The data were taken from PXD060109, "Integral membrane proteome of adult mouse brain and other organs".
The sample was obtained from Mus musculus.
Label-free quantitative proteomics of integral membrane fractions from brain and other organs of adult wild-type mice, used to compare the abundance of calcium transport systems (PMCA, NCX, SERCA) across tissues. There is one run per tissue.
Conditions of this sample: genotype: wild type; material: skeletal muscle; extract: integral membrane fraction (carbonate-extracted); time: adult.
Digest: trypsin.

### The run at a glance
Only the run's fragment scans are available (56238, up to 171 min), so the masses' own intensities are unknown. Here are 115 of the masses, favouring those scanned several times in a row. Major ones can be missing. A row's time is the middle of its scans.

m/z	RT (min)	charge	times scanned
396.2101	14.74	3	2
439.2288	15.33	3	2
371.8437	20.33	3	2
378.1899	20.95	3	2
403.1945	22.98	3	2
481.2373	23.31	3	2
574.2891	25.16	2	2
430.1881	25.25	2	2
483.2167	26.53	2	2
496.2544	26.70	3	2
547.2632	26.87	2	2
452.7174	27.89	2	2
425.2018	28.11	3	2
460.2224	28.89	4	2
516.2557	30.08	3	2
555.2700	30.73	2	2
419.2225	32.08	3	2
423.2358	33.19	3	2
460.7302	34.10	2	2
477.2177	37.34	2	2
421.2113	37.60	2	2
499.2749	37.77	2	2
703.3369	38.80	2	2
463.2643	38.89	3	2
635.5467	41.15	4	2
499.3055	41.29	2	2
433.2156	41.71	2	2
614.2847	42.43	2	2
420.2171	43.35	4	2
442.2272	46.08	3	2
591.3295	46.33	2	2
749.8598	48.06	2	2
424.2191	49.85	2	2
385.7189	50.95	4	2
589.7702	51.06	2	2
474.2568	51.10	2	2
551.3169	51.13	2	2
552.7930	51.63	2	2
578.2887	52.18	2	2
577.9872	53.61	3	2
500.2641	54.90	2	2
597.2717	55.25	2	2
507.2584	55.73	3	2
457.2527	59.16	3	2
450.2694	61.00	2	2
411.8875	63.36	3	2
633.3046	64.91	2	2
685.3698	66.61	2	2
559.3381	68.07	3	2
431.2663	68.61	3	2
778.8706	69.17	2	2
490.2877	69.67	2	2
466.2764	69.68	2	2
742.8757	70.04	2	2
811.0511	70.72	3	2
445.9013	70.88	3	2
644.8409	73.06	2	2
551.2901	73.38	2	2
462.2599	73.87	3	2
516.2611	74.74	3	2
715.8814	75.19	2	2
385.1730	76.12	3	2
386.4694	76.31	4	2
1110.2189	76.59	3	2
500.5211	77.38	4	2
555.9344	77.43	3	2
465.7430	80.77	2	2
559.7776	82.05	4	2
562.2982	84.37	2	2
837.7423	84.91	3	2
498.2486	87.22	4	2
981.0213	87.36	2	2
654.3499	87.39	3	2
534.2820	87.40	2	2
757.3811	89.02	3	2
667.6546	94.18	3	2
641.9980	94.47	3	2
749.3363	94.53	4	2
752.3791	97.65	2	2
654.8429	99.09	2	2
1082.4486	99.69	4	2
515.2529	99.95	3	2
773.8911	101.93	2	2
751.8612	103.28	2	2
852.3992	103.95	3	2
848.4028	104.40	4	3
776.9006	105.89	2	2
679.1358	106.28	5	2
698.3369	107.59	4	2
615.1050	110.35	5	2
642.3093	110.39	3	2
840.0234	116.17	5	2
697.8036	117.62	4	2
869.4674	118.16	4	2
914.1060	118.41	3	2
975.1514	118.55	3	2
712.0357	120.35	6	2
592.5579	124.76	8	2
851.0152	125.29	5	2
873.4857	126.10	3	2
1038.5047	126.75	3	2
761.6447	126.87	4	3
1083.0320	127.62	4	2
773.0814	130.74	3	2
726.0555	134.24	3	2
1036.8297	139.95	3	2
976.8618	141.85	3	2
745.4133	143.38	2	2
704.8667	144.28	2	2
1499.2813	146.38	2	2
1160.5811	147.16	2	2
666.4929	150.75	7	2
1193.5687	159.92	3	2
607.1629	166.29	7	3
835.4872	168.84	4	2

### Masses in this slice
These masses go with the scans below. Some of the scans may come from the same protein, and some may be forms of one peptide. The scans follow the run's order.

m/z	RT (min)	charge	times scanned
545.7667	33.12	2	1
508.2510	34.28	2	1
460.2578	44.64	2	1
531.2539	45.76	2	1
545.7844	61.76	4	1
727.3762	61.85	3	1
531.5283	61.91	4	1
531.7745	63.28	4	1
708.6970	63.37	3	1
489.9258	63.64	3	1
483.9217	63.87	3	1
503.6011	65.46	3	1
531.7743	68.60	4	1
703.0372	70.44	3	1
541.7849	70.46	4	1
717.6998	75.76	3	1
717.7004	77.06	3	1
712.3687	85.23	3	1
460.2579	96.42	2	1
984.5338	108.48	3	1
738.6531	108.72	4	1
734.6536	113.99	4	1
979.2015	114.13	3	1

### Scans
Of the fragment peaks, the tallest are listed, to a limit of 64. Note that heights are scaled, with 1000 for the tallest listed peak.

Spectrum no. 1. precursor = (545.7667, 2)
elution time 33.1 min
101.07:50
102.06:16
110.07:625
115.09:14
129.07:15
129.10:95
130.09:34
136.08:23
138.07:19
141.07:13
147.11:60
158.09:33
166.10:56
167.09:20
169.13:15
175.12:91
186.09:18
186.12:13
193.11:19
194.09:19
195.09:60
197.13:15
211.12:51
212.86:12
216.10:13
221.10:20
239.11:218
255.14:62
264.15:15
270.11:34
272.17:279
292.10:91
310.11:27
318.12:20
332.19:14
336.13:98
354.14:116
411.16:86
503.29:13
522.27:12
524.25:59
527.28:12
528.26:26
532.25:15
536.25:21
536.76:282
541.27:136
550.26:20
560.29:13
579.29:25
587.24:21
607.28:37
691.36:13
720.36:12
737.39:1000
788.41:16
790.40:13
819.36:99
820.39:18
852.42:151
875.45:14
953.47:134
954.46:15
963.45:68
Matched peaks:
y_1 +R 175.12
y_2 +P 272.17
y_4 +PD[+57.0215] 541.27
y_6 +PV 737.39
y_7 +D 852.42
y_8 +T 953.47
b_2 +HT 239.11
b_3 +D 354.14
b_5 +PV 550.26
b_7 +PD[+57.0215] 819.36
y_1-17 158.09
y_2-17 255.14
y_4-17 524.25
y_6-17 720.36
b_2-18 221.10
b_3-18 336.13
b_5-18 532.25
a_2 211.12
a_5 522.27
p-18(2+) 536.76
internal PV-28 169.13
internal PV 197.13
internal PD[+57.0215] 270.11
imm. H 110.07
Candidates, best first:
1. HTDPVPD[+57.0215]PR (moderate)
Source protein: Sarcoplasmic/endoplasmic reticulum calcium ATPase 1 (Atp2a1, Q8R429) (or a close relative), if the peptide is right

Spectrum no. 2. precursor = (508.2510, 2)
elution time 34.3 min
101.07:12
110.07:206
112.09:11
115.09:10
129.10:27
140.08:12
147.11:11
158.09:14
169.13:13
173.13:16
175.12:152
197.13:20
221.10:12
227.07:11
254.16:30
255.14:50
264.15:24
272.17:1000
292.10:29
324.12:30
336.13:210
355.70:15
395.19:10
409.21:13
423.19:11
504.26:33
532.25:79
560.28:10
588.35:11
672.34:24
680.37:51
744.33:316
Matched peaks:
y_1 +R 175.12
y_2 +P 272.17
y_6 680.37
b_3 +HTD[-18.0106] 336.13
b_5 +PV 532.25
b_7 +PD 744.33
y_1-17 158.09
y_2-18 254.16
y_2-17 255.14
b_2-18 221.10
a_5 504.26
internal PV-28 169.13
internal PV 197.13
internal TD[-18.0106]PV 395.19
internal PVPD 409.21
imm. H 110.07
imm. R-17 112.09
Candidates, best first:
1. HTD[-18.0106]PVPDPR (weak)
2. HT[-18.0106]DPVPDPR (weak)
The site of the modification is ambiguous.
Source protein: Sarcoplasmic/endoplasmic reticulum calcium ATPase 1 (Atp2a1, Q8R429) (or a close relative)

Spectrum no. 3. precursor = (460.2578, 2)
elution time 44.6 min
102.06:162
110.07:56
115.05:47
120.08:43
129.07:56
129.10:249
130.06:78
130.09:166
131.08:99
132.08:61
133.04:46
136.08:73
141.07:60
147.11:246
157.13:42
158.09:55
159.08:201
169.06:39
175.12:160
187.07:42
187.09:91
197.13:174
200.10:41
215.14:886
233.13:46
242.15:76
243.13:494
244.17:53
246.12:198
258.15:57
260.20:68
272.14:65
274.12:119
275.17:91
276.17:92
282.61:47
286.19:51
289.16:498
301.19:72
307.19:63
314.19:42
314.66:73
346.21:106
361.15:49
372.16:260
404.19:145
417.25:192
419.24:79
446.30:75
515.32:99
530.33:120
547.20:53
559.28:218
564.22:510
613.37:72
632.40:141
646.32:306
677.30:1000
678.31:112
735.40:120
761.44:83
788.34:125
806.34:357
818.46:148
Matched peaks:
y_1 +K 147.11
y_2 +I 260.20
y_4 +SV 446.30
y_6 +SV 632.40
y_7 +E 761.44
y_8 +G 818.46
b_2 +TG 159.08
y_1-18 129.10
y_1-17 130.09
y_4-17(2+) 215.14
b_2-18 141.07
a_2 131.08
imm. E 102.06
Candidates, best first:
1. TGESVSVIK (very strong)
Source protein: Sarcoplasmic/endoplasmic reticulum calcium ATPase 1 (Atp2a1, Q8R429) (or a close relative)

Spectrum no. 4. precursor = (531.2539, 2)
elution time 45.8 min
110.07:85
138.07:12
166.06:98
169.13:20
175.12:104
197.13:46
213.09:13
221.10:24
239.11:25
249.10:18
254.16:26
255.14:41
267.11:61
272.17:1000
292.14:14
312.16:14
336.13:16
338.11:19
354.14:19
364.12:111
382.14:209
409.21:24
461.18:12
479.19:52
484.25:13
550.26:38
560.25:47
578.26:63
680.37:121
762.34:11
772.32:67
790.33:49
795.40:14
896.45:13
Matched peaks:
y_1 +R 175.12
y_2 +P 272.17
y_4 +PD 484.25
y_6 +PV 680.37
y_7 +D 795.40
y_8 +T 896.45
b_1 +[+27.9949]-H 166.06
b_2 +T 267.11
b_3 +D 382.14
b_4 +P 479.19
b_5 +V 578.26
b_7 +PD 790.33
y_2-18 254.16
y_2-17 255.14
b_2-18 249.10
b_3-18 364.12
b_4-18 461.18
b_5-18 560.25
b_7-18 772.32
a_1 138.07
a_2 239.11
a_3 354.14
a_5 550.26
a_7 762.34
internal PV-28 169.13
internal PV 197.13
internal DP 213.09
internal DPV 312.16
internal DPVP 409.21
imm. H 110.07
Candidates, best first:
1. [+27.9949]-HTDPVPDPR (strong)
Source protein: Sarcoplasmic/endoplasmic reticulum calcium ATPase 1 (Atp2a1, Q8R429) (or a close relative)

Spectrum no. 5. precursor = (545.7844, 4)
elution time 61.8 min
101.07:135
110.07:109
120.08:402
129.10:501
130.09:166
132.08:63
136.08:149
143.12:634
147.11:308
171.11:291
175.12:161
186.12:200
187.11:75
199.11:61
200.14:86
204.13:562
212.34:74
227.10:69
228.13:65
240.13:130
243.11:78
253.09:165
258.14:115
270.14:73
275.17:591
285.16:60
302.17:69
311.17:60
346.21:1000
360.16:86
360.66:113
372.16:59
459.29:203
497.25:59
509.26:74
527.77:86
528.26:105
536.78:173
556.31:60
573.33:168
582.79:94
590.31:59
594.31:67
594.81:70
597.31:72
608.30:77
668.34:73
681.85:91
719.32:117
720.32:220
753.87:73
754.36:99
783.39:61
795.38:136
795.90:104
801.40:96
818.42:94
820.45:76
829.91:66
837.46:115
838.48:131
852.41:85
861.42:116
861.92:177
Matched peaks:
y_1 +K 147.11
y_2 +G 204.13
y_3 +A 275.17
y_4 +A 346.21
y_5 +I 459.29
y_6 +N 573.33
b_2 +AV 171.11
b_3 +N 285.16
b_11(2+) 681.85
b_13(2+) +SG 753.87
b_15(2+) +TN 861.42
y_1-18 129.10
y_1-17 130.09
y_2-18 186.12
y_2-17 187.11
y_3-17 258.14
y_6-17 556.31
y_9-17 801.40
b_14-18(2+) 795.38
b_15-18(2+) 852.41
a_2 143.12
internal NI-28 200.14
internal NI 228.13
internal NQ 243.11
imm. Q 101.07
imm. F 120.08
b_15(2+) iso1 861.92
Candidates, best first:
1. AVNQDKK[+57.0215]NM[+15.9949]LFSGTNIAAGK (very weak)
2. AVNQDK[+57.0215]KNM[+15.9949]LFSGTNIAAGK (very weak)
3. AVNQD[+57.0215]KKNM[+15.9949]LFSGTNIAAGK (very weak)
The site of the modification is ambiguous.
Source protein: Sarcoplasmic/endoplasmic reticulum calcium ATPase 1 (Atp2a1, Q8R429) (or a close relative), if the peptide is right

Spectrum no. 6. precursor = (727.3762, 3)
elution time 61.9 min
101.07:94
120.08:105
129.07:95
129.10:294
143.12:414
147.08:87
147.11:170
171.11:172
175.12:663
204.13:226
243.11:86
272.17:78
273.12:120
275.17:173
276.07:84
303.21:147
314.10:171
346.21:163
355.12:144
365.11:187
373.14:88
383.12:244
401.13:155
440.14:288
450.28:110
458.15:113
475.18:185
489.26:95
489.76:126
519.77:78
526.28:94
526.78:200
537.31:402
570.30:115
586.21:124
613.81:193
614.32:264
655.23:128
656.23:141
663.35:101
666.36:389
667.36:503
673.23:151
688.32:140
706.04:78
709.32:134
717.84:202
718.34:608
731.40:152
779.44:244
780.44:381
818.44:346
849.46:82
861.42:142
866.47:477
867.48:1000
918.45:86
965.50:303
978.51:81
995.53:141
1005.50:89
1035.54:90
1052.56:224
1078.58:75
Matched peaks:
y_1 +K 147.11
y_2 +G 204.13
y_3 +A 275.17
y_4 +A 346.21
y_8 731.40
y_9 +S 818.44
y_10 +F 965.50
y_11 +L 1078.58
y_18(2+) 1005.50
b_2 +AV 171.11
b_15(2+) 861.42
y_1-18 129.10
a_2 143.12
p-64(3+) 706.04
imm. Q 101.07
imm. F 120.08
Candidates, best first:
1. AVNQDKK[+57.0215]NM[+15.9949]LFSGTNIAAGK (very weak)
2. AVNQDK[+57.0215]KNM[+15.9949]LFSGTNIAAGK (very weak)
3. AVNQD[+57.0215]KKNM[+15.9949]LFSGTNIAAGK (very weak)
The site of the modification is ambiguous.
Source protein: Sarcoplasmic/endoplasmic reticulum calcium ATPase 1 (Atp2a1, Q8R429) (or a close relative), if the peptide is right

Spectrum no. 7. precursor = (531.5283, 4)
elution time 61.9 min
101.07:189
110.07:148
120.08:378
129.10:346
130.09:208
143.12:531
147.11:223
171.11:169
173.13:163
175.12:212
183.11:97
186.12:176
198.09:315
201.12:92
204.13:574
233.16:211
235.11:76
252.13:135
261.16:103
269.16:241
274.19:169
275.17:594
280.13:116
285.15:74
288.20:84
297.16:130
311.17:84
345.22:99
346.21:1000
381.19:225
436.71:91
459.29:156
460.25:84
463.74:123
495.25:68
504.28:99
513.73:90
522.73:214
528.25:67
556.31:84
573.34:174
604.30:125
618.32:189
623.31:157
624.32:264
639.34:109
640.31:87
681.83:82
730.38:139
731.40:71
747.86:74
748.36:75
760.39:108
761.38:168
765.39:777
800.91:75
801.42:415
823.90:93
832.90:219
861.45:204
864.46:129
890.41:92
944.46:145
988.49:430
Matched peaks:
y_1 +K 147.11
y_2 +G 204.13
y_3 +A 275.17
y_4 +A 346.21
y_5 +I 459.29
y_6 +N 573.34
y_8 +GT 731.40
b_2 +AV 171.11
b_3 +N 285.15
b_5 +QD 528.25
b_15(2+) 832.90
y_1-18 129.10
y_1-17 130.09
y_2-18 186.12
y_6-17 556.31
y_9-17 801.42
y_12-18(2+) 604.30
b_15-18(2+) 823.90
a_2 143.12
internal LF-28 233.16
internal FS 235.11
internal LF 261.16
imm. Q 101.07
imm. F 120.08
Candidates, best first:
1. AVNQDKKNM[+15.9949]LFSGTNIAAGK (very strong)
Source protein: Sarcoplasmic/endoplasmic reticulum calcium ATPase 1 (Atp2a1, Q8R429) (or a close relative)

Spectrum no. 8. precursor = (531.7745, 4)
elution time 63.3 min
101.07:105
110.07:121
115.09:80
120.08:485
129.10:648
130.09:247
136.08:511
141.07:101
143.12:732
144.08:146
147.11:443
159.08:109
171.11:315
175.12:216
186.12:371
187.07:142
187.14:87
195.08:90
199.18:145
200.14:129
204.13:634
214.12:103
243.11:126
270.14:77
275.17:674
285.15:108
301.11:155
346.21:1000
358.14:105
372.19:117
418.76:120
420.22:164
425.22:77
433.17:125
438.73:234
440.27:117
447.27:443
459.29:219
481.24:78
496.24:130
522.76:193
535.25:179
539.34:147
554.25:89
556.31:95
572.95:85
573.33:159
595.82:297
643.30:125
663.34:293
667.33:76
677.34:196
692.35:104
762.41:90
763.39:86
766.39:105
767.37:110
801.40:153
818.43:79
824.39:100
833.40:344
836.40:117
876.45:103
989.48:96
Relative to scan 7, this peptide measures about 0.98 Da heavier. The peaks in common include that scan's b_2, b_3, y_1, y_2, y_3, y_4, y_5 and y_6. Moved by the same mass, divided by the ion's charge: scan 7's b_15(2+) to 833.40.
Matched peaks:
y_1 +K 147.11
y_2 +G 204.13
y_3 +A 275.17
y_4 +A 346.21
y_5 +I 459.29
y_6 +N 573.33
y_9 +SGT 818.43
b_2 +AV 171.11
b_3 +N 285.15
b_15(2+) 833.40
y_1-18 129.10
y_1-17 130.09
y_2-18 186.12
y_6-17 556.31
y_9-17 801.40
b_14-18(2+) 767.37
b_15-18(2+) 824.39
a_2 143.12
internal GT-18 141.07
internal GT 159.08
internal VN 214.12
internal NQ 243.11
internal NQD 358.14
internal QDK 372.19
imm. Q 101.07
imm. F 120.08
Candidates, best first:
1. AVNQDKKN[+0.9840]M[+15.9949]LFSGTNIAAGK (moderate)
2. AVN[+0.9840]QDKKNM[+15.9949]LFSGTNIAAGK (very weak)
3. AVNQ[+0.9840]DKKNM[+15.9949]LFSGTNIAAGK (very weak)
The site of the modification is ambiguous.
Source protein: Sarcoplasmic/endoplasmic reticulum calcium ATPase 1 (Atp2a1, Q8R429) (or a close relative)

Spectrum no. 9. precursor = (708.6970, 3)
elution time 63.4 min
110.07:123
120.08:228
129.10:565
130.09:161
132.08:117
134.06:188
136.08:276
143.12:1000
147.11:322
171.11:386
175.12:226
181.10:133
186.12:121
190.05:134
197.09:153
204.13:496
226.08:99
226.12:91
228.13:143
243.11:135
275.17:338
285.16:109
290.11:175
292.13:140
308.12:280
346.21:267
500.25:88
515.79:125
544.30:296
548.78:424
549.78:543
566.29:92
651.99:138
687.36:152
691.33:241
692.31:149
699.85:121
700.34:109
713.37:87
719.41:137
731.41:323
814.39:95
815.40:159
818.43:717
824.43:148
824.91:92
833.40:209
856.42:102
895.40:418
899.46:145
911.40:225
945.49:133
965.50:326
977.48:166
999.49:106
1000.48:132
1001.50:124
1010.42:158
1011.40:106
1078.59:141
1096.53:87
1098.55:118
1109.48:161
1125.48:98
Relative to scan 7, this peptide measures about 0.99 Da heavier. The peaks in common include that scan's b_2, b_3, y_1, y_2, y_3, y_4 and y_8. Shifted by that mass, divided by the ion's charge: scan 7's b_15(2+) to 833.40.
Matched peaks:
y_1 +K 147.11
y_2 +G 204.13
y_3 +A 275.17
y_4 +A 346.21
y_8 731.41
y_9 +S 818.43
y_10 +F 965.50
y_11 +L 1078.59
y_18(2+) 977.48
y_18(3+) 651.99
b_2 +AV 171.11
b_3 +N 285.16
b_8 899.46
b_15(2+) 833.40
y_1-18 129.10
y_1-17 130.09
y_2-18 186.12
y_18-64(2+) 945.49
a_2 143.12
p-64(3+) 687.36
internal FSG 292.13
imm. F 120.08
Candidates, best first:
1. AVNQDKKN[+0.9840]M[+15.9949]LFSGTNIAAGK (strong)
Source protein: Sarcoplasmic/endoplasmic reticulum calcium ATPase 1 (Atp2a1, Q8R429) (or a close relative)

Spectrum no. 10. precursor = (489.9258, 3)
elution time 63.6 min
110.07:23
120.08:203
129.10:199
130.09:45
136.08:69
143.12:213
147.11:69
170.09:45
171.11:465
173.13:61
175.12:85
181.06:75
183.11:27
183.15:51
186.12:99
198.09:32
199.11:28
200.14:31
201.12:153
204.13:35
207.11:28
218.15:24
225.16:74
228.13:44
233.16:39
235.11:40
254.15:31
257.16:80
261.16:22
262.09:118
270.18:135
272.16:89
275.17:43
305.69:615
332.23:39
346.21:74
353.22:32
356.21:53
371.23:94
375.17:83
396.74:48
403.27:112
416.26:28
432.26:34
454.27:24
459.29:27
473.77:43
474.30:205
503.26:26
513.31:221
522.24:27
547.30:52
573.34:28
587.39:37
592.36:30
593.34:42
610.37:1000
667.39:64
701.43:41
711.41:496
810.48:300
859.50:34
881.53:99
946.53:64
Matched peaks: no ion series assigned
Candidates, best first: no peptide assigned

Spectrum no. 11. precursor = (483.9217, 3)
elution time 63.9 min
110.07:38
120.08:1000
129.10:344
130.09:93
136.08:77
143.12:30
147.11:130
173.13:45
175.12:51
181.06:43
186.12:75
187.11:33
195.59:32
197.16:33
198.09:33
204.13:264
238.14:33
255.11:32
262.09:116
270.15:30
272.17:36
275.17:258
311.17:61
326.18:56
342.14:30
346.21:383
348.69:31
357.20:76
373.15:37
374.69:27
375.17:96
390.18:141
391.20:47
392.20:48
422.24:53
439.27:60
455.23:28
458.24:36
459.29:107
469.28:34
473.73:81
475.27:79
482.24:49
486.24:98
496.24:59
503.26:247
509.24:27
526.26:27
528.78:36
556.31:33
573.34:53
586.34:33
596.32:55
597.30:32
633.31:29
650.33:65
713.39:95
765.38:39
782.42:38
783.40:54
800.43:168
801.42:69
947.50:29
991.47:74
Relative to scan 7, this peptide measures about 673.34 Da lighter. Recurring here: that scan's y_1, y_2, y_3, y_4, y_5 and y_6. Moved by the same mass, divided by the ion's charge: scan 7's b_15(2+) to 496.24 (b_9(2+) here).
Matched peaks:
y_1 +K 147.11
y_2 +G 204.13
y_3 +A 275.17
y_4 +A 346.21
y_5 +I 459.29
y_6 +N 573.34
y_8 +GT[-18.0106] 713.39
y_8(2+) 357.20
y_9 +S 800.43
y_10 +F 947.50
b_3 +KNM[+15.9949] 390.18
b_3(2+) 195.59
b_4 +L 503.26
b_5 +F 650.33
b_9 991.47
b_9(2+) 496.24
y_1-18 129.10
y_1-17 130.09
y_2-18 186.12
y_2-17 187.11
y_6-17 556.31
y_8-17(2+) 348.69
y_9-18 782.42
y_9-17 783.40
y_9-17(2+) 392.20
b_3-64 326.18
b_3-17 373.15
b_4-17 486.24
b_5-64 586.34
b_5-17 633.31
a_4 475.27
internal T[-18.0106]N 198.09
internal GT[-18.0106]N 255.11
internal NM[+15.9949] 262.09
internal T[-18.0106]NI 311.17
internal SGT[-18.0106]N 342.14
internal NM[+15.9949]L 375.17
imm. F 120.08
Candidates, best first:
1. KNM[+15.9949]LFSGT[-18.0106]NIAAGK (moderate)
2. KNM[+15.9949]LFS[-18.0106]GTNIAAGK (very weak)
The site of the modification is ambiguous.
Source protein: Sarcoplasmic/endoplasmic reticulum calcium ATPase 1 (Atp2a1, Q8R429) (or a close relative)

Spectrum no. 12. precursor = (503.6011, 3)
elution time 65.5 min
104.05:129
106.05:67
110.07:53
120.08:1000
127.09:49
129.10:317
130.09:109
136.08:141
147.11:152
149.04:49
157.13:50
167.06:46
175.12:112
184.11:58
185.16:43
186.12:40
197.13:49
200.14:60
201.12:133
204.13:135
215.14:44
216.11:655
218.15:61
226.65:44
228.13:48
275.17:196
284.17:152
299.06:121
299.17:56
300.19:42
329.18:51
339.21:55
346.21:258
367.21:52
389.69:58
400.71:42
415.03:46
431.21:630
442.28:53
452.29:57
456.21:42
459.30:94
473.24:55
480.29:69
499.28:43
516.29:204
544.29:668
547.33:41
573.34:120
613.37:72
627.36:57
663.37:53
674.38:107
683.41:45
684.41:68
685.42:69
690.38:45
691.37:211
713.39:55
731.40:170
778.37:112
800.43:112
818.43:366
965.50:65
Matched peaks:
y_1 +K 147.11
y_2 +G 204.13
y_3 +A 275.17
y_4 +A 346.21
y_5 +I 459.30
y_6 +N 573.34
y_7 +T 674.38
y_8 +G 731.40
y_9 +S 818.43
y_10 +F 965.50
b_1 +[+57.0215]-K 186.12
b_3 +NM 431.21
b_3(2+) 216.11
b_4 +L 544.29
b_6(2+) +FS 389.69
y_1-18 129.10
y_1-17 130.09
y_4-17 329.18
y_8-18 713.39
y_9-18 800.43
y_9-18(2+) 400.71
a_4 516.29
internal NI-28 200.14
internal NI 228.13
internal NIA 299.17
imm. M 104.05
imm. F 120.08
Candidates, best first:
1. [+57.0215]-KNMLFSGTNIAAGK (weak)
2. K[+57.0215]NMLFSGTNIAAGK (very weak)
3. KNM[+57.0215]LFSGTNIAAGK (very weak)
The site of the modification is ambiguous.
Source protein: Sarcoplasmic/endoplasmic reticulum calcium ATPase 1 (Atp2a1, Q8R429) (or a close relative)

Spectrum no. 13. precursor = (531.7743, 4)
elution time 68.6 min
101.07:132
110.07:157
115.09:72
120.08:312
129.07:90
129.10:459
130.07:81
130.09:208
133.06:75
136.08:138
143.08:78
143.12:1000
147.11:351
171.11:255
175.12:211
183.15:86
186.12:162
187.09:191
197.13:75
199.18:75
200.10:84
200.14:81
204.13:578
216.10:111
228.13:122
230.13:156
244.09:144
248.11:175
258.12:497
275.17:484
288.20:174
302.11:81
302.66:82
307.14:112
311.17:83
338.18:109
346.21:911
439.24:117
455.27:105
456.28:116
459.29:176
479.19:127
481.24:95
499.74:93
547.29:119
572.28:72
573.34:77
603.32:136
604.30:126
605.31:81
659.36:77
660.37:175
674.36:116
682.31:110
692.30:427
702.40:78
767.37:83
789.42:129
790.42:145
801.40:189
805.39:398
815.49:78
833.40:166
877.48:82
Matched peaks:
y_1 +K 147.11
y_2 +G 204.13
y_3 +A 275.17
y_4 +A 346.21
y_5 +I 459.29
y_6 +N 573.34
b_2 +AV 171.11
b_15(2+) 833.40
y_1-18 129.10
y_1-17 130.09
y_2-18 186.12
y_9-17 801.40
y_15-17(2+) 790.42
b_14-18(2+) 767.37
a_2 143.12
internal AA-28 115.09
internal AG 129.07
internal AA 143.08
internal AAG 200.10
internal NI-28 200.14
internal TN 216.10
internal NI 228.13
internal QD 244.09
imm. Q 101.07
imm. F 120.08
Candidates, best first:
1. AVNQDKKN[+0.9840]M[+15.9949]LFSGTNIAAGK (very weak)
2. AVN[+0.9840]QDKKNM[+15.9949]LFSGTNIAAGK (very weak)
3. AVNQDKKNM[+15.9949]LFSGTN[+0.9840]IAAGK (very weak)
4. AVNQ[+0.9840]DKKNM[+15.9949]LFSGTNIAAGK (very weak)
The site of the modification is ambiguous.
Source protein: Sarcoplasmic/endoplasmic reticulum calcium ATPase 1 (Atp2a1, Q8R429) (or a close relative)

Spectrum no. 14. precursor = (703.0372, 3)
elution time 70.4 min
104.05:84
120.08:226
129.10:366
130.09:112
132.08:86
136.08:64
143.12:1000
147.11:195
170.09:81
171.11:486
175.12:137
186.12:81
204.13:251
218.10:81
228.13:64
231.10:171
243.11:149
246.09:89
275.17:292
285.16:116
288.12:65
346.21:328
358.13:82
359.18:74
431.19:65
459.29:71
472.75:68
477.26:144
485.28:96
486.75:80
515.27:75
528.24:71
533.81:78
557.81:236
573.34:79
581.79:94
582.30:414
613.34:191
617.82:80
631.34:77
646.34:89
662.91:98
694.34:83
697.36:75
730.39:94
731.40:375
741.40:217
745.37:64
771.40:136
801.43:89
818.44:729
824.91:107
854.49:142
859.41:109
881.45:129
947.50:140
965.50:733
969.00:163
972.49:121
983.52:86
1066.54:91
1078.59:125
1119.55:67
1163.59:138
Compared with scan 7, the neutral mass is about 15.99 Da lighter. Shared peaks include that scan's b_3, b_5, y_1, y_2, y_3, y_4, y_5 and y_8. Shifted by that mass, divided by the ion's charge: that scan's b_15(2+) to 824.91.
Matched peaks:
y_1 +K 147.11
y_2 +G 204.13
y_3 +A 275.17
y_4 +A 346.21
y_5 +I 459.29
y_8 +GTN 731.40
y_9 +S 818.44
y_10 +F 965.50
y_11 +L 1078.59
y_18(2+) 969.00
y_18(3+) 646.34
b_2 +AV 171.11
b_3 +N 285.16
b_5 +QD 528.24
b_15(2+) 824.91
b_16(2+) +I 881.45
y_1-18 129.10
y_1-17 130.09
y_2-18 186.12
y_10-18 947.50
b_19-17(2+) 972.49
a_2 143.12
p-17(3+) 697.36
internal NM-28 218.10
internal NI 228.13
internal NQ 243.11
internal NM 246.09
internal NQD 358.13
internal NML 359.18
imm. M 104.05
imm. F 120.08
Candidates, best first:
1. AVNQDKKNMLFSGTNIAAGK (very strong)
Source protein: Sarcoplasmic/endoplasmic reticulum calcium ATPase 1 (Atp2a1, Q8R429) (or a close relative)

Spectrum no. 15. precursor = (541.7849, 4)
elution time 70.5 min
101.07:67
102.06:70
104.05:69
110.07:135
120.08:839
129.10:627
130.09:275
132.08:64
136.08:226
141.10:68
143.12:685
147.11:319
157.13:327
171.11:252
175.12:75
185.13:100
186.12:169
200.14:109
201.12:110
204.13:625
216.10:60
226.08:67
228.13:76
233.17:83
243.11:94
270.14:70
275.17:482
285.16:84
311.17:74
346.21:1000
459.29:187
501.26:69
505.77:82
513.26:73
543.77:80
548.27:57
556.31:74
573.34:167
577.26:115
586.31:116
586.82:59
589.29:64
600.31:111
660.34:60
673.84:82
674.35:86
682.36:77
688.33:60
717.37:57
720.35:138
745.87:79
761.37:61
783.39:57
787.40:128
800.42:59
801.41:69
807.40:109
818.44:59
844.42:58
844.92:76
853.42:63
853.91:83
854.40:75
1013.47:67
Matched peaks:
y_1 +K 147.11
y_2 +G 204.13
y_3 +A 275.17
y_4 +A 346.21
y_5 +I 459.29
y_6 +N 573.34
y_9 +SGT 818.44
b_2 +AV 171.11
b_3 +N 285.16
b_9(2+) 543.77
b_10(2+) +L 600.31
b_11(2+) +F 673.84
b_12(2+) +S 717.37
b_13(2+) +G 745.87
b_15(2+) +TN 853.42
y_1-18 129.10
y_1-17 130.09
y_2-18 186.12
y_6-17 556.31
y_9-18 800.42
y_9-17 801.41
b_14-18(2+) 787.40
b_15-18(2+) 844.42
a_2 143.12
internal IA-28 157.13
internal IA 185.13
internal NI-28 200.14
internal TN 216.10
internal NI 228.13
internal NQ 243.11
imm. Q 101.07
imm. M 104.05
imm. F 120.08
b_11(2+) iso1 674.35
b_15-18(2+) iso1 844.92
Candidates, best first:
1. AVNQDK[+57.0215]KNMLFSGTNIAAGK (very weak)
2. AVNQDKK[+57.0215]NMLFSGTNIAAGK (very weak)
3. AVNQDKKNM[+57.0215]LFSGTNIAAGK (very weak)
4. AVNQD[+57.0215]KKNMLFSGTNIAAGK (very weak)
The site of the modification is ambiguous.
Source protein: Sarcoplasmic/endoplasmic reticulum calcium ATPase 1 (Atp2a1, Q8R429) (or a close relative), if the peptide is right

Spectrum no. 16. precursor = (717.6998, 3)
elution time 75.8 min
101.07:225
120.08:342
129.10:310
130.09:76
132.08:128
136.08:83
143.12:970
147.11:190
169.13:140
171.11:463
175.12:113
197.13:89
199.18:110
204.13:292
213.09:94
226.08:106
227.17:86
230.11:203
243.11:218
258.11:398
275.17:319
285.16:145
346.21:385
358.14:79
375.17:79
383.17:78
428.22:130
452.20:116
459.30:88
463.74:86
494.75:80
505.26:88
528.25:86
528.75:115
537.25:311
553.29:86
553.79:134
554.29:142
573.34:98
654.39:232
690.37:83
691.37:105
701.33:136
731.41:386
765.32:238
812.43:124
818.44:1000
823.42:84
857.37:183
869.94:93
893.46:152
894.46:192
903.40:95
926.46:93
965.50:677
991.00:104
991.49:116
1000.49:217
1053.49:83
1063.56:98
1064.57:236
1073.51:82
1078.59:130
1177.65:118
Against scan 7, the neutral mass is about 27.99 Da heavier. Recurring here: scan 7's b_5, y_1, y_2, y_3, y_4, y_5, y_6 and y_8.
Matched peaks:
y_1 +K 147.11
y_2 +G 204.13
y_3 +A 275.17
y_4 +A 346.21
y_5 +I 459.30
y_6 +N 573.34
y_8 +GT 731.41
y_9 +S 818.44
y_10 +F 965.50
y_11 +L 1078.59
y_16(2+) 869.94
y_18(2+) +NQ 991.00
b_2 +AV 171.11
b_3 +N 285.16
b_5 +QD 528.25
b_7 +KK[+27.9949] 812.43
b_8 +N 926.46
b_8(2+) 463.74
b_9 +M[+15.9949] 1073.51
b_9(2+) 537.25
y_1-18 129.10
y_1-17 130.09
b_9-17(2+) 528.75
a_2 143.12
internal NQ 243.11
internal NQD 358.14
internal NM[+15.9949]L 375.17
imm. Q 101.07
imm. F 120.08
Candidates, best first:
1. AVNQDKK[+27.9949]NM[+15.9949]LFSGTNIAAGK (moderate)
2. AVNQDK[+27.9949]KNM[+15.9949]LFSGTNIAAGK (very weak)
The site of the modification is ambiguous.
Source protein: Sarcoplasmic/endoplasmic reticulum calcium ATPase 1 (Atp2a1, Q8R429) (or a close relative)

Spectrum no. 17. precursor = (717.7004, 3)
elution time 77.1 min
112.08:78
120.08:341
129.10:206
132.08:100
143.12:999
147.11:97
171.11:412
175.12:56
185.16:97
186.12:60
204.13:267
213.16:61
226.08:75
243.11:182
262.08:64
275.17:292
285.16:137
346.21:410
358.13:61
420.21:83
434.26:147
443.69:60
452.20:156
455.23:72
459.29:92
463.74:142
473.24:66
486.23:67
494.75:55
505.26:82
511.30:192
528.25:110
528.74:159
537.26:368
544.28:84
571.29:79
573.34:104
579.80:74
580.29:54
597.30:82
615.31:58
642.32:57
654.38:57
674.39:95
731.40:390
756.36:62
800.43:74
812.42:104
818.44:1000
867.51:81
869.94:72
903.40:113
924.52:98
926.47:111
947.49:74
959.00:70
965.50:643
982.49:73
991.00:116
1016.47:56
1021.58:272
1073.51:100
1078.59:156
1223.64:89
Relative to scan 7, this peptide measures about 28.00 Da heavier. Shared peaks include scan 7's b_5, y_1, y_2, y_3, y_4, y_5, y_6 and y_8.
Matched peaks:
y_1 +K 147.11
y_2 +G 204.13
y_3 +A 275.17
y_4 +A 346.21
y_5 +I 459.29
y_6 +N 573.34
y_8 +GT 731.40
y_9 +S 818.44
y_10 +F 965.50
y_11 +L 1078.59
y_16(2+) 869.94
y_18(2+) +NQ 991.00
b_2 +AV 171.11
b_3 +N 285.16
b_5 +QD 528.25
b_7 +KK[+27.9949] 812.42
b_8 +N 926.47
b_8(2+) 463.74
b_9 +M[+15.9949] 1073.51
b_9(2+) 537.26
y_1-18 129.10
y_2-18 186.12
y_9-18 800.43
y_10-18 947.49
y_18-64(2+) 959.00
b_8-17(2+) 455.23
b_9-17(2+) 528.74
a_2 143.12
internal NQ 243.11
internal NM[+15.9949] 262.08
internal NQD 358.13
internal NQDK 486.23
imm. F 120.08
Candidates, best first:
1. AVNQDKK[+27.9949]NM[+15.9949]LFSGTNIAAGK (moderate)
2. AVNQDK[+27.9949]KNM[+15.9949]LFSGTNIAAGK (very weak)
The site of the modification is ambiguous.
Source protein: Sarcoplasmic/endoplasmic reticulum calcium ATPase 1 (Atp2a1, Q8R429) (or a close relative)

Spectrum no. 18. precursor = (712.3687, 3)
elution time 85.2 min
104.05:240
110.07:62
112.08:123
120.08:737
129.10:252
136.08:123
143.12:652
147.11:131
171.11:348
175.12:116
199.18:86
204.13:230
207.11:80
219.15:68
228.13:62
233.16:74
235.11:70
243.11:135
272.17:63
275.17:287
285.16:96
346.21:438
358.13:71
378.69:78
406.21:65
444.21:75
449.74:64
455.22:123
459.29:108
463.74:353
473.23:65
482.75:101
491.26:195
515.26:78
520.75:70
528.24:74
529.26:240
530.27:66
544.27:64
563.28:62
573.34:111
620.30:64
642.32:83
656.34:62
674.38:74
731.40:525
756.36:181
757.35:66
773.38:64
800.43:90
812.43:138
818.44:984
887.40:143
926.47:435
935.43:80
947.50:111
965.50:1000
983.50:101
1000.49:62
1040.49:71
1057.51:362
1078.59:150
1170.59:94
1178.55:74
Against scan 14, this peptide measures about 27.99 Da heavier. The peaks in common include scan 14's y_2, y_3, y_4, y_5, y_8, y_9, y_10 and y_11.
Matched peaks:
y_1 +K 147.11
y_2 +G 204.13
y_3 +A 275.17
y_4 +A 346.21
y_5 +I 459.29
y_6 +N 573.34
y_7 +T 674.38
y_8 +G 731.40
y_9 +S 818.44
y_10 +F 965.50
y_11 +L 1078.59
b_2 +AV 171.11
b_3 +N 285.16
b_5 +QD 528.24
b_6 +K 656.34
b_7 +K[+27.9949] 812.43
b_8 +N 926.47
b_8(2+) 463.74
b_9 +M 1057.51
b_9(2+) 529.26
b_10 +L 1170.59
y_1-18 129.10
y_9-18 800.43
y_10-18 947.50
b_8-17(2+) 455.22
b_9-17 1040.49
b_9-17(2+) 520.75
b_14-17(2+) 773.38
a_2 143.12
internal FS-28 207.11
internal NI 228.13
internal FS 235.11
internal NQ 243.11
internal K[+27.9949]NML 515.26
imm. M 104.05
imm. F 120.08
Candidates, best first:
1. AVNQDKK[+27.9949]NMLFSGTNIAAGK (strong)
Source protein: Sarcoplasmic/endoplasmic reticulum calcium ATPase 1 (Atp2a1, Q8R429) (or a close relative)

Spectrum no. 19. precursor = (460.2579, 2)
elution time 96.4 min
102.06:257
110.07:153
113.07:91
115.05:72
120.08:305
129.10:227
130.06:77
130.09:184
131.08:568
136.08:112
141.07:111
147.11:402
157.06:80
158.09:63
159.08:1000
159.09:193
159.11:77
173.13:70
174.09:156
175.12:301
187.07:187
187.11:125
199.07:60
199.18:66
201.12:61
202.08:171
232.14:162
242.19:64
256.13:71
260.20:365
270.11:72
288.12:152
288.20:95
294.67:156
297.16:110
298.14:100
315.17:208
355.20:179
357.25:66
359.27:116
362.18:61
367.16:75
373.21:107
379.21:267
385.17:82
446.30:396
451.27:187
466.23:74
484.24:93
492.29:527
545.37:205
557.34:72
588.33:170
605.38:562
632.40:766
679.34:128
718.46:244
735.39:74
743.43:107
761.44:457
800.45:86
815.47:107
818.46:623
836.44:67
Same precursor as scan 3, but 52 min later. The peaks in common include that scan's b_2, y_1, y_2, y_4, y_6, y_7 and y_8.
Matched peaks:
y_1 +K 147.11
y_2 +I 260.20
y_3 +V 359.27
y_4 +S 446.30
y_5 +V 545.37
y_6 +S 632.40
y_7 +E 761.44
y_8 +G 818.46
b_2 +TG 159.08
b_3 +E 288.12
y_1-18 129.10
y_1-17 130.09
y_2-18 242.19
y_7-18 743.43
y_8-18 800.45
b_2-18 141.07
b_3-18 270.11
a_2 131.08
internal SV-28 159.11
internal GE 187.07
internal SV 187.11
internal SVSV 373.21
imm. E 102.06
Candidates, best first:
1. TGESVSVIK (very strong)
Source protein: Sarcoplasmic/endoplasmic reticulum calcium ATPase 1 (Atp2a1, Q8R429) (or a close relative)

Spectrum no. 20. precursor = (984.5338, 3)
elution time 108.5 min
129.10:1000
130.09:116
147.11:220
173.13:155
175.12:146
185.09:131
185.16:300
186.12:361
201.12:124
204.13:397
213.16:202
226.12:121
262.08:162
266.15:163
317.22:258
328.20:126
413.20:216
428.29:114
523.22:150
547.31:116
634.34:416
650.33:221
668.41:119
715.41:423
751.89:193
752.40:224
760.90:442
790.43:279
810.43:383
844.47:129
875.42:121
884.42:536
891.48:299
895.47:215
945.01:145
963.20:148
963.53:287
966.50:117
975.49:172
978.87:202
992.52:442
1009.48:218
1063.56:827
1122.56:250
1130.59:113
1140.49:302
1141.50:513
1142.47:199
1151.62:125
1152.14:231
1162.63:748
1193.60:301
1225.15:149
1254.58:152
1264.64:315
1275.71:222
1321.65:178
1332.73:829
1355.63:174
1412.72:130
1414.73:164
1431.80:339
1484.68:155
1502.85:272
Matched peaks:
y_1 +K 147.11
y_2 +G 204.13
y_3 +I 317.22
y_5 +TE 547.31
y_6 +S 634.34
y_8 +GV 790.43
y_9 +T 891.48
y_10 +T 992.52
y_11 +A 1063.56
y_12 +V 1162.63
y_13 +I 1275.71
y_14 +G 1332.73
y_15 +V 1431.80
y_16 +A 1502.85
y_18(2+) +GK 844.47
y_25(2+) 1151.62
y_26(2+) +F 1225.15
b_5 650.33
b_9 1009.48
b_10 +I 1122.56
b_11 +A 1193.60
b_12 +A 1264.64
b_13 +G 1321.65
b_15(2+) +KA 760.90
b_16(2+) +V 810.43
b_18(2+) +GI 895.47
b_19(2+) +V 945.01
y_1-18 129.10
y_1-17 130.09
y_2-18 186.12
y_10-17 975.49
y_21-17(2+) 963.53
b_2-17 226.12
b_15-18(2+) 751.89
b_15-17(2+) 752.40
p-64(3+) 963.20
p-17(3+) 978.87
internal IV-28 185.16
internal IV 213.16
internal NM[+15.9949] 262.08
internal AAGK 328.20
Candidates, best first:
1. KNM[+15.9949]LFSGTNIAAGKAVGIVATTGVSTEIGK (very strong)
Source protein: Sarcoplasmic/endoplasmic reticulum calcium ATPase 1 (Atp2a1, Q8R429)

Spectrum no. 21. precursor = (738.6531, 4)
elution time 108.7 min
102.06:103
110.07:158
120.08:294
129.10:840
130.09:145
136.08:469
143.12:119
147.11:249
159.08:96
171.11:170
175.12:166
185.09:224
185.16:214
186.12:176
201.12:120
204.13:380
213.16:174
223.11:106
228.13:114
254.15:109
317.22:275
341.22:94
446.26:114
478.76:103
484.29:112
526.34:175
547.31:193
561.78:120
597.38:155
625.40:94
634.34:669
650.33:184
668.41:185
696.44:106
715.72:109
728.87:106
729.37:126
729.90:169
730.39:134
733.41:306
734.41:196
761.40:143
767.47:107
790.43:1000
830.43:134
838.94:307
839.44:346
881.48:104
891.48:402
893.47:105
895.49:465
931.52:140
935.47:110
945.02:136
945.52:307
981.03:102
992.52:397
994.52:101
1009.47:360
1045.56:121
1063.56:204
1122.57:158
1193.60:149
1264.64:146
The same neutral mass as scan 20, at another charge and at about the same time. Shared peaks include that scan's y_2, y_3, y_5, y_6, y_8, y_9, y_10 and y_11.
Matched peaks:
y_1 +K 147.11
y_2 +G 204.13
y_3 +I 317.22
y_4 +E 446.26
y_5 +T 547.31
y_6 +S 634.34
y_7 +V 733.41
y_8 +G 790.43
y_9 +T 891.48
y_10 +T 992.52
y_11 +A 1063.56
b_5 650.33
b_9 1009.47
b_10 +I 1122.57
b_10(2+) 561.78
b_11 +A 1193.60
b_12 +A 1264.64
b_17(2+) 838.94
b_18(2+) +I 895.49
b_19(2+) +V 945.02
y_1-18 129.10
y_1-17 130.09
y_2-18 186.12
b_7-64 730.39
b_17-17(2+) 830.43
internal AV-28 143.12
internal GT 159.08
internal AV 171.11
internal IV-28 185.16
internal IV 213.16
internal NI 228.13
internal AVGI 341.22
imm. E 102.06
imm. F 120.08
b_17(2+) iso1 839.44
Candidates, best first:
1. KNM[+15.9949]LFSGTNIAAGKAVGIVATTGVSTEIGK (very strong)
Source protein: Sarcoplasmic/endoplasmic reticulum calcium ATPase 1 (Atp2a1, Q8R429)

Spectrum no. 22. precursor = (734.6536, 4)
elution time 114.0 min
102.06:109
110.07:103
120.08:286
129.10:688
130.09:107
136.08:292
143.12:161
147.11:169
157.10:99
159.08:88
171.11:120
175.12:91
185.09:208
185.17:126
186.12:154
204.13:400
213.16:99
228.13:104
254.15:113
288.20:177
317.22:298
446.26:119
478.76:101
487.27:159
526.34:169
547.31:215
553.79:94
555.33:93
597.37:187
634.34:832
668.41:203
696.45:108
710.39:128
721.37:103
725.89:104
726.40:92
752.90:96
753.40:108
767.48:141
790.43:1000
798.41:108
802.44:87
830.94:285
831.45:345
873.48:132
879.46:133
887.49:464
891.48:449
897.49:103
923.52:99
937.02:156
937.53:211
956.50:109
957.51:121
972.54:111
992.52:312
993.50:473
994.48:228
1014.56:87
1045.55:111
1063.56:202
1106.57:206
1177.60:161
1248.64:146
Against scan 20, this peptide measures about 15.99 Da lighter. Recurring here: that scan's y_1, y_2, y_3, y_5, y_8, y_9, y_10 and y_11. Moved by the same mass, divided by the ion's charge: scan 20's b_5 to 634.34, b_10 to 1106.57, b_11 to 1177.60, b_12 to 1248.64, b_15(2+) to 752.90.
Matched peaks:
y_1 +K 147.11
y_2 +G 204.13
y_3 +I 317.22
y_4 +E 446.26
y_5 +T 547.31
y_8 +GVS 790.43
y_9 +T 891.48
y_10 +T 992.52
y_11 +A 1063.56
b_4 487.27
b_5 +F 634.34
b_6 +S 721.37
b_10 1106.57
b_10(2+) 553.79
b_11 +A 1177.60
b_12 +A 1248.64
b_15(2+) +GKA 752.90
b_16(2+) +V 802.44
b_17(2+) +G 830.94
b_18(2+) +I 887.49
b_19(2+) +V 937.02
b_20(2+) +A 972.54
y_1-18 129.10
y_1-17 130.09
y_2-18 186.12
y_11-18 1045.55
b_21-17(2+) 1014.56
internal AV-28 143.12
internal VG 157.10
internal GT 159.08
internal AV 171.11
internal IV-28 185.17
internal IV 213.16
internal NI 228.13
imm. E 102.06
imm. F 120.08
b_17(2+) iso1 831.45
b_19(2+) iso1 937.53
Candidates, best first:
1. KNMLFSGTNIAAGKAVGIVATTGVSTEIGK (very strong)
Source protein: Sarcoplasmic/endoplasmic reticulum calcium ATPase 1 (Atp2a1, Q8R429)

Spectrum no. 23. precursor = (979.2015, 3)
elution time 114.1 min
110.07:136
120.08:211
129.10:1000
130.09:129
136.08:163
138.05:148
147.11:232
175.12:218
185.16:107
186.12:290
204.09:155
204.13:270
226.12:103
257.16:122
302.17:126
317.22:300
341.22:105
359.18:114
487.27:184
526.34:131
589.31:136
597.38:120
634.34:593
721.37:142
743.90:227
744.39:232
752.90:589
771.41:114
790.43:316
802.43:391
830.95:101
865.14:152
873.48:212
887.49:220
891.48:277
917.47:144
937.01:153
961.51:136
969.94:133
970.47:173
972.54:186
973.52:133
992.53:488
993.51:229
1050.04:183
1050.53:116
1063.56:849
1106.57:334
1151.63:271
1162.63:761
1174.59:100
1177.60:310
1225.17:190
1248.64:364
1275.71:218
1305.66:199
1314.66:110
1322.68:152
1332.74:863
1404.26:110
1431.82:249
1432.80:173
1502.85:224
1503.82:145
The same neutral mass as scan 22, at another charge and at about the same time. Shared peaks include scan 22's b_20(2+), y_1, y_2, y_3, y_8, y_9, y_10 and y_11.
Matched peaks:
y_1 +K 147.11
y_2 +G 204.13
y_3 +I 317.22
y_8 790.43
y_9 +T 891.48
y_10 +T 992.53
y_11 +A 1063.56
y_12 +V 1162.63
y_13 +I 1275.71
y_14 +G 1332.74
y_15 +V 1431.82
y_16 +A 1502.85
y_26(2+) 1225.17
y_29(2+) +NML 1404.26
b_4 487.27
b_5 +F 634.34
b_6 +S 721.37
b_10 1106.57
b_11 +A 1177.60
b_11(2+) 589.31
b_12 +A 1248.64
b_13 +G 1305.66
b_15(2+) +KA 752.90
b_16(2+) +V 802.43
b_17(2+) +G 830.95
b_18(2+) +I 887.49
b_19(2+) +V 937.01
b_20(2+) +A 972.54
b_24(2+) 1151.63
y_1-18 129.10
y_1-17 130.09
y_2-18 186.12
b_2-17 226.12
b_15-18(2+) 743.90
b_15-17(2+) 744.39
p-17(3+) 973.52
internal AGK 257.16
internal AVGI 341.22
internal NML 359.18
imm. F 120.08
Candidates, best first:
1. KNMLFSGTNIAAGKAVGIVATTGVSTEIGK (very strong)
Source protein: Sarcoplasmic/endoplasmic reticulum calcium ATPase 1 (Atp2a1, Q8R429)

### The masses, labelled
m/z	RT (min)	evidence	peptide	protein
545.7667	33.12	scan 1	HTDPVPD[+57.0215]PR (uncertain)	Atp2a1 (or a close relative), if the peptide is right
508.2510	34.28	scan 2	HTD[-18.0106]PVPDPR (site uncertain)	Atp2a1 (or a close relative)
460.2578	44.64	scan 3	TGESVSVIK	Atp2a1 (or a close relative)
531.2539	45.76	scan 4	[+27.9949]-HTDPVPDPR	Atp2a1 (or a close relative)
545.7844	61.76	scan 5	AVNQDKK[+57.0215]NM[+15.9949]LFSGTNIAAGK (only a guess)	Atp2a1 (or a close relative), if the peptide is right
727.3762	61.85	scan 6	AVNQDKK[+57.0215]NM[+15.9949]LFSGTNIAAGK (only a guess)	Atp2a1 (or a close relative), if the peptide is right
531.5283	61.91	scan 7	AVNQDKKNM[+15.9949]LFSGTNIAAGK	Atp2a1 (or a close relative)
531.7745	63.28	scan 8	AVNQDKKN[+0.9840]M[+15.9949]LFSGTNIAAGK (site uncertain)	Atp2a1 (or a close relative)
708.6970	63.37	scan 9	AVNQDKKN[+0.9840]M[+15.9949]LFSGTNIAAGK	Atp2a1 (or a close relative)
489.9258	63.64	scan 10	unassigned	-
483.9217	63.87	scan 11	KNM[+15.9949]LFSGT[-18.0106]NIAAGK (site uncertain)	Atp2a1 (or a close relative)
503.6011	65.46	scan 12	[+57.0215]-KNMLFSGTNIAAGK (site uncertain)	Atp2a1 (or a close relative)
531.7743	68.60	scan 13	AVNQDKKN[+0.9840]M[+15.9949]LFSGTNIAAGK (site uncertain)	Atp2a1 (or a close relative)
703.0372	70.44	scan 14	AVNQDKKNMLFSGTNIAAGK	Atp2a1 (or a close relative)
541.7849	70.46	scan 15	AVNQDK[+57.0215]KNMLFSGTNIAAGK (only a guess)	Atp2a1 (or a close relative), if the peptide is right
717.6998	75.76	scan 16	AVNQDKK[+27.9949]NM[+15.9949]LFSGTNIAAGK (site uncertain)	Atp2a1 (or a close relative)
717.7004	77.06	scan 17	AVNQDKK[+27.9949]NM[+15.9949]LFSGTNIAAGK (site uncertain)	Atp2a1 (or a close relative)
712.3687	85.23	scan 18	AVNQDKK[+27.9949]NMLFSGTNIAAGK	Atp2a1 (or a close relative)
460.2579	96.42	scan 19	TGESVSVIK	Atp2a1 (or a close relative)
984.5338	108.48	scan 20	KNM[+15.9949]LFSGTNIAAGKAVGIVATTGVSTEIGK	Atp2a1
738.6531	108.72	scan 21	KNM[+15.9949]LFSGTNIAAGKAVGIVATTGVSTEIGK	Atp2a1
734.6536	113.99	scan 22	KNMLFSGTNIAAGKAVGIVATTGVSTEIGK	Atp2a1
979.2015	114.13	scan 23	KNMLFSGTNIAAGKAVGIVATTGVSTEIGK	Atp2a1

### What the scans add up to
- Scans 2, 3, 4, 7, 8, 9, 11, 12, 13, 14, 16, 17, 18, 19, 20, 21, 22 and 23: 5 peptides of Sarcoplasmic/endoplasmic reticulum calcium ATPase 1 (Atp2a1, Q8R429). These scans cover residues 181-234 of its 994 residues. 4 of the peptides could also come from a close relative. Scans 1, 5, 6 and 15 may belong here too.